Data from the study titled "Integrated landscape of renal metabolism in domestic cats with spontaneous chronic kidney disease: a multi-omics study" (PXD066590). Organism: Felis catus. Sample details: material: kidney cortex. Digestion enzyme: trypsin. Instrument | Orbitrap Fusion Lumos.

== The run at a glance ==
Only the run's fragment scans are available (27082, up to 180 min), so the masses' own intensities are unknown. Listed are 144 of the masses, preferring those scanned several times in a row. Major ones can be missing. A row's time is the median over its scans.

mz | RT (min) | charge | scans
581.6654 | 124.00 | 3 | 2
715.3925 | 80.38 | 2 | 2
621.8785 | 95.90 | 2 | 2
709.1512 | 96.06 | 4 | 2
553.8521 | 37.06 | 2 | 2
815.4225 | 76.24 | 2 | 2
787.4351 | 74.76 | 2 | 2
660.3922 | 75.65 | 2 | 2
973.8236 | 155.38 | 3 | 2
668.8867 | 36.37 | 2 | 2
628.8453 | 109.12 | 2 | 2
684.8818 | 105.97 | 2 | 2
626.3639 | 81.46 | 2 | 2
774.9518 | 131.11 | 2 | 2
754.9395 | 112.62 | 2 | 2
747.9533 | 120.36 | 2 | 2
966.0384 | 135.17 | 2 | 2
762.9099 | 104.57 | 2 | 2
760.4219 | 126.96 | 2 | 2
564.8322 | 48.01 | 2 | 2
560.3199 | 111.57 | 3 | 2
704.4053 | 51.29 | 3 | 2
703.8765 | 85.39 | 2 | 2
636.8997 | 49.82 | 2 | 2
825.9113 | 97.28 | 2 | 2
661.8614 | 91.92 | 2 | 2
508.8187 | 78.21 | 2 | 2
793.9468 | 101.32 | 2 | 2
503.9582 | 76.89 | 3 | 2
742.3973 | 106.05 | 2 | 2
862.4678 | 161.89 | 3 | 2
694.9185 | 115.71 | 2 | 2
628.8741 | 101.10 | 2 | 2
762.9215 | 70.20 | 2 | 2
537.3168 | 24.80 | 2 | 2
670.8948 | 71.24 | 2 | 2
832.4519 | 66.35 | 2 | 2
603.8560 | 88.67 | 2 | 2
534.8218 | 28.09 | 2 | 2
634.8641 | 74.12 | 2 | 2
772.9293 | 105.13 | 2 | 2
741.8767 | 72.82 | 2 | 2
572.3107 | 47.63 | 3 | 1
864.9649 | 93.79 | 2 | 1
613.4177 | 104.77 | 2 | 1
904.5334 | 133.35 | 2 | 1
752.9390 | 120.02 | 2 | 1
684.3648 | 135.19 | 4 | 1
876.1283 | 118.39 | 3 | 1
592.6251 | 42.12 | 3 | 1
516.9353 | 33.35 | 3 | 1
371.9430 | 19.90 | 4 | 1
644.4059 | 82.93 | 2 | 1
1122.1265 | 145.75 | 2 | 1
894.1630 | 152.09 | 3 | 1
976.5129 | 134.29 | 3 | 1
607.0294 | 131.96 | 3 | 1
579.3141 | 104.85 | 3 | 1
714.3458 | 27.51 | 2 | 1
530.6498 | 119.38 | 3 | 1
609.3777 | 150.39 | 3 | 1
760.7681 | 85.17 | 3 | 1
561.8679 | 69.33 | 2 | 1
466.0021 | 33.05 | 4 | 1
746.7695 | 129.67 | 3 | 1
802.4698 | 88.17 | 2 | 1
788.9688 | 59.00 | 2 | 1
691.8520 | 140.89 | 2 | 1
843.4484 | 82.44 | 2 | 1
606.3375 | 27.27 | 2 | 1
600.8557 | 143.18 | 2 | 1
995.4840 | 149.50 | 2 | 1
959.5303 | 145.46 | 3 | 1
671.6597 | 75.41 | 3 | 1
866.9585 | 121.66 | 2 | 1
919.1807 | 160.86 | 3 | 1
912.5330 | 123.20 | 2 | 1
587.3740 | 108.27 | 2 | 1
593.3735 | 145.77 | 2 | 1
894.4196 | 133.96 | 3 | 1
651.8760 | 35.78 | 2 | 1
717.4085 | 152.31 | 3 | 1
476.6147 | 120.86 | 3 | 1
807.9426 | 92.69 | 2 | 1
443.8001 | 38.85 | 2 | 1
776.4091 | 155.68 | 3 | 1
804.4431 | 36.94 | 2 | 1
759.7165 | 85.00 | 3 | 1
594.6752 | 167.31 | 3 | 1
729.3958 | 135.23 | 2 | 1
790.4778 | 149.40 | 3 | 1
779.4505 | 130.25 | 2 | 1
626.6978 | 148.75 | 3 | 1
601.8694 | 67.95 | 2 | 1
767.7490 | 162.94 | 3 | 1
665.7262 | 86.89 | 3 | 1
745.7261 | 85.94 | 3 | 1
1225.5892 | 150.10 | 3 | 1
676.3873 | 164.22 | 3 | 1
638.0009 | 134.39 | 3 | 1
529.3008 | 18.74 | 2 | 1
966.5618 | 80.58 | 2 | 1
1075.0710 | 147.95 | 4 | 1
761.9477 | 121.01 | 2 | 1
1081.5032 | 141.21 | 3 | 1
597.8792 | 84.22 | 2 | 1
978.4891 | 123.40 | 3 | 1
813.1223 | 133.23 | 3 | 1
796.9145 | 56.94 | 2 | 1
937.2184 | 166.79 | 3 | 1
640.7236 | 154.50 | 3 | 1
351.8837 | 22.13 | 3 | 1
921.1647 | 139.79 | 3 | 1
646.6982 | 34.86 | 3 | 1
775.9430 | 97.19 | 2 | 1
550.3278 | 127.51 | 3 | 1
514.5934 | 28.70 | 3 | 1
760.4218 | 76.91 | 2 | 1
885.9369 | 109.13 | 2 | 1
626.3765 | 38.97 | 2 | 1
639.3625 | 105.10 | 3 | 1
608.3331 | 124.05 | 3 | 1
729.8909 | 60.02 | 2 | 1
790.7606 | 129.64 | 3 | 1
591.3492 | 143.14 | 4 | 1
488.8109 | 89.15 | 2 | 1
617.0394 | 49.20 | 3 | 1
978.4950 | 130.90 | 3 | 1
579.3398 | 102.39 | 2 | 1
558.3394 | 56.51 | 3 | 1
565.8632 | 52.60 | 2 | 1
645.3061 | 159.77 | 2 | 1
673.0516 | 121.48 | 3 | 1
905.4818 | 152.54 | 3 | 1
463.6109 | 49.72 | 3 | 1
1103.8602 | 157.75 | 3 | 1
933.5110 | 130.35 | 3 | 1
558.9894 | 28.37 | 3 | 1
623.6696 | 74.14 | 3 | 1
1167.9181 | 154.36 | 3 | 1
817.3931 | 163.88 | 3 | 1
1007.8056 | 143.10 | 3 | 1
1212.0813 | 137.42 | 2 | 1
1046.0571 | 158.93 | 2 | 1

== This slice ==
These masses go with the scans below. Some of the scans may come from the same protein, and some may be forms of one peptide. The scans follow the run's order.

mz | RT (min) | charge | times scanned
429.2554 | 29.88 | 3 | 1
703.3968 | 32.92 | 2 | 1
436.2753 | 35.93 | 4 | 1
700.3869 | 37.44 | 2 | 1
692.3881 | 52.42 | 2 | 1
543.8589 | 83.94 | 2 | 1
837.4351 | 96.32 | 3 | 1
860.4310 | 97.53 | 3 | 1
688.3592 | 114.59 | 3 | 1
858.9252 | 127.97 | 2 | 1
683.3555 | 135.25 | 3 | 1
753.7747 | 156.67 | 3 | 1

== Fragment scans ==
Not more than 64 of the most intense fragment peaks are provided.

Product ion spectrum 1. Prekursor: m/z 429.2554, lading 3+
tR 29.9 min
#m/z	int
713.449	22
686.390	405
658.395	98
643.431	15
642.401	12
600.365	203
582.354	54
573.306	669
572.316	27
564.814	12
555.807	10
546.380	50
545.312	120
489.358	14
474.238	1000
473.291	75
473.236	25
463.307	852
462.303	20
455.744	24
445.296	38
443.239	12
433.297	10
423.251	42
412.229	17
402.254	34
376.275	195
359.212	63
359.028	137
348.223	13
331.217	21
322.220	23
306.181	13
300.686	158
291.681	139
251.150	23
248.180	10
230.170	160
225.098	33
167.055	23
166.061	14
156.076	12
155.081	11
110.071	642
Suggested sequence: [+229.1629]-EDVLHSK[+229.1629] (prob. 99%)
From: LDL receptor related protein associated protein 1 (LRPAP1, A0ABI7ZB08)
Peak identities: y_1 (376.275), y_2 (463.307), y_3 (600.365), y_3^2+ (300.686), y_4 (713.449), b_1 (359.212), b_2 (474.238), b_3 (573.306), b_4 (686.390), b_5^2+ (412.229), b_6^2+ (455.744), y_2-H2O (445.296), y_3-H2O (582.354), y_3-H2O^2+ (291.681), y_4-H2O^2+ (348.223), a_1 (331.217), a_3 (545.312), a_4 (658.395), precursor-H2O^3+ (423.251), int. HS (225.098), int. LH (251.150), imm. H (110.071), intact tag (230.170)

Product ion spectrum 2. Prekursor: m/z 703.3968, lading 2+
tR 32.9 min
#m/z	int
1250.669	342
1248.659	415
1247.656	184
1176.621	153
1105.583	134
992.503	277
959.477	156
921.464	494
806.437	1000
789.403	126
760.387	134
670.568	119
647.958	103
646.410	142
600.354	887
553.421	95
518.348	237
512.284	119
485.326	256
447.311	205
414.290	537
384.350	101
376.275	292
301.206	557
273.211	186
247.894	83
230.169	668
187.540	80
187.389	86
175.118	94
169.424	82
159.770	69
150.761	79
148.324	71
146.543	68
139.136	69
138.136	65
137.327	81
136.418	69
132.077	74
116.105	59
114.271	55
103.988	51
Suggested sequence: [+229.1629]-ALAN[+0.9840]C[+57.0215]QAAK[+229.1629] (prob. 99%)
From: Fructose-bisphosphate aldolase (ALDOB, A0ABI7WN22)
Peak identities: y_1 (376.275), y_2 (447.311), y_3 (518.348), y_4 (646.410), y_5 (806.437), y_6 (921.464), y_7 (992.503), y_8 (1105.583), b_1 (301.206), b_2 (414.290), b_3 (485.326), b_4 (600.354), b_5 (760.387), b_7 (959.477), a_1 (273.211), intact tag (230.169)

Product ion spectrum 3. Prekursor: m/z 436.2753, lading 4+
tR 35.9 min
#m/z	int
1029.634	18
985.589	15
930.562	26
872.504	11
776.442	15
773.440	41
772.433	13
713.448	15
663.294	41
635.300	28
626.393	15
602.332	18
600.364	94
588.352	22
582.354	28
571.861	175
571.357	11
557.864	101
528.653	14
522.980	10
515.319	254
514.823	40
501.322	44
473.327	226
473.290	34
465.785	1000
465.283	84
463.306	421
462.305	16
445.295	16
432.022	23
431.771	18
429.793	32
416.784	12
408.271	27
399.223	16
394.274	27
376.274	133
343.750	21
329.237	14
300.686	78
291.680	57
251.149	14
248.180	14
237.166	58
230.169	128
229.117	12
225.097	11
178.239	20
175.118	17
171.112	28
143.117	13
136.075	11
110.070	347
Relative to scan 1, this peptide measures about 456.33 Da heavier. Shared peaks include scan 1's y_1, y_2, y_3, y_3^2+ and y_4. Shifted by that mass: scan 1's b_2 to 930.562 (b_4 here), b_3 to 1029.634 (b_5 here).
Suggested sequence: [+229.1629]-VK[+229.1629]EDVLHSK[+229.1629] (prob. 99%)
From: LDL receptor related protein associated protein 1 (LRPAP1, A0ABI7ZB08)
Peak identities: y_1 (376.274), y_2 (463.306), y_3 (600.364), y_3^2+ (300.686), y_4 (713.448), b_1 (329.237), b_2^2+ (343.750), b_3^2+ (408.271), b_4 (930.562), b_4^2+ (465.785), b_5 (1029.634), b_5^2+ (515.319), b_6^2+ (571.861), y_2-H2O (445.295), y_3-H2O (582.354), y_3-H2O^2+ (291.680), precursor-H2O^4+ (431.771), precursor-NH3^4+ (432.022), int. HS (225.097), int. LH (251.149), int. K[+229.1629]ED (602.332), imm. H (110.070), intact tag (230.169)

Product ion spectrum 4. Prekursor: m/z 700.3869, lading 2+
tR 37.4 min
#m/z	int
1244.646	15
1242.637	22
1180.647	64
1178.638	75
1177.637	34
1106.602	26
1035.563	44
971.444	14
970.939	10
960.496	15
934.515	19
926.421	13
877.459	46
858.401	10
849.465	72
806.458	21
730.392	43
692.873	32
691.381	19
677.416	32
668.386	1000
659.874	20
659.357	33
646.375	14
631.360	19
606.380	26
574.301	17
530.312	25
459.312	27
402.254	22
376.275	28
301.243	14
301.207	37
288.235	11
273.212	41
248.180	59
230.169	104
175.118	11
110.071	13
Suggested sequence: [+229.1629]-ATQEAFM[+15.9949]K[+229.1629] (prob. 90%)
From: Fructose-bisphosphate aldolase (ALDOB, A0ABI7WN22)
Peak identities: y_1 (376.275), b_1 (301.207), b_2 (402.254), b_3 (530.312), b_4 (659.357), b_5 (730.392), b_6 (877.459), y_2-CH4SO (459.312), y_3-CH4SO (606.380), y_4-CH4SO (677.416), y_5-CH4SO (806.458), y_6-CH4SO (934.515), y_7-CH4SO (1035.563), b_7-CH4SO (960.496), a_1 (273.212), a_4 (631.360), a_6 (849.465), precursor-CH4SO^2+ (668.386), precursor-H2O^2+ (691.381), intact tag (230.169)

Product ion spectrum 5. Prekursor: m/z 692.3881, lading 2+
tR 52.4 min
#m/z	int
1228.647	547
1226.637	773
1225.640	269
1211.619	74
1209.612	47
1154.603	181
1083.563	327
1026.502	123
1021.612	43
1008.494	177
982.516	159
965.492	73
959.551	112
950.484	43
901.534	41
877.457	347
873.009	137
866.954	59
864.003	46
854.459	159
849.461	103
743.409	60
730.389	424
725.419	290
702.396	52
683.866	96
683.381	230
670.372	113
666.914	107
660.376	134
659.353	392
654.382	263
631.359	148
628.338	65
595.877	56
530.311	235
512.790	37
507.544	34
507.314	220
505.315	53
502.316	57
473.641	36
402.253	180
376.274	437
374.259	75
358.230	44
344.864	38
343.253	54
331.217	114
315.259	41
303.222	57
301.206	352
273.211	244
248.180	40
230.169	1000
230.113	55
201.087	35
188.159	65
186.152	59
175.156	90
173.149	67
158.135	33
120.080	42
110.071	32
Relative to scan 4, this peptide measures about 16.00 Da lighter. Recurring here: scan 4's b_1, b_2, b_3, b_4, b_5, b_6 and y_1.
Suggested sequence: [+229.1629]-ATQEAFMK[+229.1629] (prob. 99%)
From: Fructose-bisphosphate aldolase (ALDOB, A0ABI7WN22)
Peak identities: y_1 (376.274), y_2 (507.314), y_3 (654.382), y_4 (725.419), y_5 (854.459), y_6 (982.516), y_7 (1083.563), b_1 (301.206), b_2 (402.253), b_3 (530.311), b_4 (659.353), b_5 (730.389), b_6 (877.457), b_7 (1008.494), y_6-NH3 (965.492), a_1 (273.211), a_2 (374.259), a_3 (502.316), a_4 (631.359), a_5 (702.396), a_6 (849.461), precursor-H2O^2+ (683.381), precursor-NH3^2+ (683.866), int. EA (201.087), int. TQ (230.113), imm. F (120.080), intact tag (230.169)

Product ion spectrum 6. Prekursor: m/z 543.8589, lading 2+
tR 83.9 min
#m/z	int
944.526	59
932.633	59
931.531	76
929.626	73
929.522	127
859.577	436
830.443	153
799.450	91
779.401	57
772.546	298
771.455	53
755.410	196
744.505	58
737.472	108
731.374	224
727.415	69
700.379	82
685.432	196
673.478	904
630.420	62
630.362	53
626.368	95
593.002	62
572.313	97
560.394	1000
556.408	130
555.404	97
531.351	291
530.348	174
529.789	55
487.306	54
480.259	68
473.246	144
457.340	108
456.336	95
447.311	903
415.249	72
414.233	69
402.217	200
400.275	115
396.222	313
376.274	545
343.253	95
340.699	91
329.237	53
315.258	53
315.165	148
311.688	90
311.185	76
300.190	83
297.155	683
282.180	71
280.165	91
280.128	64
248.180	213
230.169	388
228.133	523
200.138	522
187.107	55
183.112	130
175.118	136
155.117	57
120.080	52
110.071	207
Suggested sequence: NLSVILAK[+229.1629] (prob. 99%)
From: LDL receptor related protein associated protein 1 (LRPAP1, A0ABI7ZB08)
Peak identities: y_1 (376.274), y_2 (447.311), y_3 (560.394), y_4 (673.478), y_5 (772.546), y_6 (859.577), b_2 (228.133), b_3 (315.165), b_4 (414.233), b_3-H2O (297.155), b_4-H2O (396.222), a_2 (200.138), int. SV (187.107), int. LSV-H2O (282.180), int. LSV (300.190), intact tag (230.169)

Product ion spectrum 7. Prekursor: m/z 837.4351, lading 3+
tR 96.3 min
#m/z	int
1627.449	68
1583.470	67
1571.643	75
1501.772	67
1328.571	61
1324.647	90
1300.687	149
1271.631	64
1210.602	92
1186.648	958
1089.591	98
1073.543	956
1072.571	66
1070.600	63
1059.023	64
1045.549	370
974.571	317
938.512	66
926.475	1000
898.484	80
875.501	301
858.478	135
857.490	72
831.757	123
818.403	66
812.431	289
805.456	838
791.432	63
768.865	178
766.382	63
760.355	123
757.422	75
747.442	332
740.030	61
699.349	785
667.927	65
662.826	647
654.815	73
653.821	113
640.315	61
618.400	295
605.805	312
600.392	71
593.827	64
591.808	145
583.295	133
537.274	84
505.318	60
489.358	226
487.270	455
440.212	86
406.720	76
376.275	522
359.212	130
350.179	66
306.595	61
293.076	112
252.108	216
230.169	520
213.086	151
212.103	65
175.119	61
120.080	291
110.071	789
Suggested sequence: [+229.1629]-EQPDLNFHNPDVQEEIK[+229.1629] (prob. 99%)
From: Glycosyl hydrolase family 13 catalytic domain-containing protein (SLC3A1, A0ABI7XXP2)
Peak identities: y_1 (376.275), y_2 (489.358), y_3 (618.400), y_4 (747.442), y_5 (875.501), y_6 (974.571), y_7 (1089.591), y_8 (1186.648), y_8^2+ (593.827), y_9 (1300.687), b_1 (359.212), b_2 (487.270), b_4 (699.349), b_5 (812.431), b_6 (926.475), b_7 (1073.543), b_8 (1210.602), b_8^2+ (605.805), b_9 (1324.647), b_9^2+ (662.826), b_11^2+ (768.865), b_12^2+ (818.403), y_3-H2O (600.392), y_5-H2O (857.490), y_5-NH3 (858.478), y_7-NH3 (1072.571), b_9-H2O^2+ (653.821), b_11-NH3^2+ (760.355), a_6 (898.484), a_7 (1045.549), precursor-NH3^3+ (831.757), int. NP (212.103), int. PD (213.086), int. HN (252.108), int. PDLN (440.212), imm. H (110.071), imm. F (120.080), intact tag (230.169)

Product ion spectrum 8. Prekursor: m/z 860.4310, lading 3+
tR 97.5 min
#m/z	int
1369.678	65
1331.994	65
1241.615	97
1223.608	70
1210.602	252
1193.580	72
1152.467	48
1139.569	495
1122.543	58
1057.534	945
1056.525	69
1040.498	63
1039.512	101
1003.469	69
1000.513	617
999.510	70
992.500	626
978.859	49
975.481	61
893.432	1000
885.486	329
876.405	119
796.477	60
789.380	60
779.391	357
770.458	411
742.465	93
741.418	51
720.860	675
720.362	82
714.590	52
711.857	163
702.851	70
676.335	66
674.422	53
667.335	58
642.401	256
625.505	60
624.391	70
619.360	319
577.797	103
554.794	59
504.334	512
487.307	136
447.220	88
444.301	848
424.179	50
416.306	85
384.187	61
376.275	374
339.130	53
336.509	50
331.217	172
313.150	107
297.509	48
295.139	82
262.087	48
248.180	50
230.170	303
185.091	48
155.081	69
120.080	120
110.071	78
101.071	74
Suggested sequence: [+229.1629]-TLPTQDDGPSQAFVNC[+57.0215]DQK[+229.1629] (prob. 99%)
From: Polymeric immunoglobulin receptor (PIGR, A0ABI7W8F2)
Peak identities: y_1 (376.275), y_2 (504.334), y_3 (619.360), y_4 (779.391), y_5 (893.432), y_5^2+ (447.220), y_6 (992.500), y_7 (1139.569), y_8 (1210.602), b_1 (331.217), b_2 (444.301), b_4 (642.401), b_5 (770.458), b_6 (885.486), b_7 (1000.513), b_8 (1057.534), b_10 (1241.615), b_11 (1369.678), y_2-NH3 (487.307), y_5-NH3 (876.405), y_6-NH3 (975.481), y_7-NH3 (1122.543), y_8-NH3 (1193.580), b_4-H2O (624.391), b_8-NH3 (1040.498), b_10-H2O (1223.608), a_2 (416.306), a_5 (742.465), int. GP (155.081), int. PS (185.091), int. PSQ-H2O (295.139), int. PSQ (313.150), int. PSQA (384.187), imm. Q (101.071), imm. F (120.080), intact tag (230.170)

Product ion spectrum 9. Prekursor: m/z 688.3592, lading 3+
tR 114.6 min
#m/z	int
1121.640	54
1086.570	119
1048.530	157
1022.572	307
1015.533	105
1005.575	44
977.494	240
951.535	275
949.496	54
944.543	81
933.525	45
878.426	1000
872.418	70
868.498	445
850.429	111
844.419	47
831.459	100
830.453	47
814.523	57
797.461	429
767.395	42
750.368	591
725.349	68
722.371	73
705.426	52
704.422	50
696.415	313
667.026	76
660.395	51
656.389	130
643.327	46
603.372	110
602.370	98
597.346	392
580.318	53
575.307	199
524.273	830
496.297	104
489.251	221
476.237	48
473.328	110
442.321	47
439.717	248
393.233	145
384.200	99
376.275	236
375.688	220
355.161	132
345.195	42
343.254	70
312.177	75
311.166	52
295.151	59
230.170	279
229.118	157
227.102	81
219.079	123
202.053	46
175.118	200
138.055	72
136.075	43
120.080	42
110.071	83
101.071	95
Suggested sequence: [+229.1629]-YMPEQVAM[+15.9949]ATVTALHR (prob. 99%)
From: Fructose-bisphosphate aldolase (ALDOB, A0ABI7WN22)
Peak identities: y_1 (175.118), y_2 (312.177), y_4 (496.297), y_5 (597.346), y_6 (696.415), y_7 (797.461), y_8 (868.498), y_9 (1015.533), y_10 (1086.570), b_1 (393.233), b_2 (524.273), b_4 (750.368), b_5 (878.426), b_6 (977.494), b_7 (1048.530), y_2-NH3 (295.151), y_5-NH3 (580.318), y_9-CH4SO (951.535), y_10-CH4SO (1022.572), y_11-CH4SO (1121.640), a_4 (722.371), a_5 (850.429), a_6 (949.496), precursor-CH4SO^3+ (667.026), int. AM[+15.9949] (219.079), int. PE (227.102), int. PEQ (355.161), imm. Q (101.071), imm. H (110.071), imm. Y (136.075), intact tag (230.170)

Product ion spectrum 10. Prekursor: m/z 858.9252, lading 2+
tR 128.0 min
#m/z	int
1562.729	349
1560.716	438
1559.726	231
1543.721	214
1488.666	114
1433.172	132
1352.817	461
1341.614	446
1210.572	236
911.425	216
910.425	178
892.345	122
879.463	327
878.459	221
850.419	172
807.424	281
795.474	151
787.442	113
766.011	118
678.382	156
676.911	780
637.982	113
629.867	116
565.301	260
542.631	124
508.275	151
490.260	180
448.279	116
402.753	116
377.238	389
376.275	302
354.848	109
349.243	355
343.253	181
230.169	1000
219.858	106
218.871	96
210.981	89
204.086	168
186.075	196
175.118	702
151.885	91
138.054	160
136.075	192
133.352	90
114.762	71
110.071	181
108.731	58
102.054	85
Suggested sequence: [+229.1629]-FMGIEAYGESIDR (prob. 99%)
From: Glycosyl hydrolase family 13 catalytic domain-containing protein (SLC3A1, A0ABI7XXP2)
Peak identities: y_1 (175.118), y_4 (490.260), y_8 (910.425), b_1 (377.238), b_2 (508.275), b_3 (565.301), b_4 (678.382), b_5 (807.424), b_6 (878.459), a_1 (349.243), imm. E (102.054), imm. Y (136.075), intact tag (230.169)

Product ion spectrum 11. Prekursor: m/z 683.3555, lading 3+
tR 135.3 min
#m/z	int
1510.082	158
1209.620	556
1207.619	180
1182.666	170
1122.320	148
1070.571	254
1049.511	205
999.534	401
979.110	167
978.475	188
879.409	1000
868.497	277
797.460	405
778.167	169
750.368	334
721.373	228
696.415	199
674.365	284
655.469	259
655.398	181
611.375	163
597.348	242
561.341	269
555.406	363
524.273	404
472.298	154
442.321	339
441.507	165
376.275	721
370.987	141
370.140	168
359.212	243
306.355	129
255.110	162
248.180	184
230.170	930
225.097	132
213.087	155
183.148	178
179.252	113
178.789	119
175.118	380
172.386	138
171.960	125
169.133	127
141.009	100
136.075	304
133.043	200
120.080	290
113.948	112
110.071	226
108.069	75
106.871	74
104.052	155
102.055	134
Compared with scan 9, this peptide measures about 15.01 Da lighter. Recurring here: that scan's b_2, b_4, y_1, y_5, y_6, y_7 and y_8.
Suggested sequence: [+229.1629]-YMPEQ[+0.9840]VAMATVTALHR (prob. 99%)
From: Fructose-bisphosphate aldolase (ALDOB, A0ABI7WN22)
Peak identities: y_1 (175.118), y_5 (597.348), y_6 (696.415), y_7 (797.460), y_8 (868.497), y_9 (999.534), y_10 (1070.571), b_2 (524.273), b_4 (750.368), b_5 (879.409), b_6 (978.475), b_7 (1049.511), imm. E (102.055), imm. M (104.052), imm. H (110.071), imm. Y (136.075), intact tag (230.170)

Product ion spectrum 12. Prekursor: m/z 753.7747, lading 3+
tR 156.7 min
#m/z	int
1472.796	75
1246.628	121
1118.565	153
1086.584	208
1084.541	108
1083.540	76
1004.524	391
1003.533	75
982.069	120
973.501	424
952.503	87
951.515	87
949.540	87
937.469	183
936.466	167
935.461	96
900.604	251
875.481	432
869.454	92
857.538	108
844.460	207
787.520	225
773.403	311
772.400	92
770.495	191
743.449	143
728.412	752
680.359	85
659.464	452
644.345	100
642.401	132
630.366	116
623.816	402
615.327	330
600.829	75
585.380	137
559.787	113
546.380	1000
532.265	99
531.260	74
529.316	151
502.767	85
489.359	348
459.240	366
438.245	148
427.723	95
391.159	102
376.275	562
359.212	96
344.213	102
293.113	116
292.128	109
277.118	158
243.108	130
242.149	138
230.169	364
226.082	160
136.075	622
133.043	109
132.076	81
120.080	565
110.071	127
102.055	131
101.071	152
Suggested sequence: [+229.1629]-NN[+0.9840]GVLFENQLLQIGLK[+229.1629] (prob. 98%)
From: AP-2 complex subunit alpha (AP2A2, A0ABI7W592)
Peak identities: y_1 (376.275), y_2 (489.359), y_3 (546.380), y_4 (659.464), y_5 (787.520), y_6 (900.604), b_1 (344.213), b_2 (459.240), b_4 (615.327), b_5 (728.412), b_6 (875.481), b_7 (1004.524), b_8 (1118.565), b_9 (1246.628), b_11 (1472.796), y_5-NH3 (770.495), y_15-H2O^2+ (949.540), int. QL (242.149), int. NQ (243.108), int. FE (277.118), int. FEN (391.159), imm. Q (101.071), imm. E (102.055), imm. F (120.080), intact tag (230.169)

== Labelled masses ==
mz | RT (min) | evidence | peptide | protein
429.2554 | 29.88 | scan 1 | [+229.1629]-EDVLHSK[+229.1629] | LRPAP1
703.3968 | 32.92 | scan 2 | [+229.1629]-ALAN[+0.9840]C[+57.0215]QAAK[+229.1629] | ALDOB
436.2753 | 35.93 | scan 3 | [+229.1629]-VK[+229.1629]EDVLHSK[+229.1629] | LRPAP1
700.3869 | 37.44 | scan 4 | [+229.1629]-ATQEAFM[+15.9949]K[+229.1629] | ALDOB
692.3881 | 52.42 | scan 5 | [+229.1629]-ATQEAFMK[+229.1629] | ALDOB
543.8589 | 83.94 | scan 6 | NLSVILAK[+229.1629] | LRPAP1
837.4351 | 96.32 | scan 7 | [+229.1629]-EQPDLNFHNPDVQEEIK[+229.1629] | SLC3A1
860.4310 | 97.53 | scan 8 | [+229.1629]-TLPTQDDGPSQAFVNC[+57.0215]DQK[+229.1629] | PIGR
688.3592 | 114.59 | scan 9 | [+229.1629]-YMPEQVAM[+15.9949]ATVTALHR | ALDOB
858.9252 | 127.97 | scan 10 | [+229.1629]-FMGIEAYGESIDR | SLC3A1
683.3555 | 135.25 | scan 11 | [+229.1629]-YMPEQ[+0.9840]VAMATVTALHR | ALDOB
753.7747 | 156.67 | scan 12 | [+229.1629]-NN[+0.9840]GVLFENQLLQIGLK[+229.1629] | AP2A2

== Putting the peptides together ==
- Scans 1, 3 and 6: 3 peptides of LDL receptor related protein associated protein 1 (LRPAP1, A0ABI7ZB08). These scans cover residues 214-221 and 367-375 of its 513 residues.
- Scans 2, 4, 5, 9 and 11: 3 peptides of Fructose-bisphosphate aldolase (ALDOB, A0ABI7WN22). These scans cover residues 272-287, 351-358 and 360-368 of its 392 residues.
- Scans 7 and 10: 2 peptides of Glycosyl hydrolase family 13 catalytic domain-containing protein (SLC3A1, A0ABI7XXP2). These scans cover residues 277-293 and 376-388 of its 681 residues.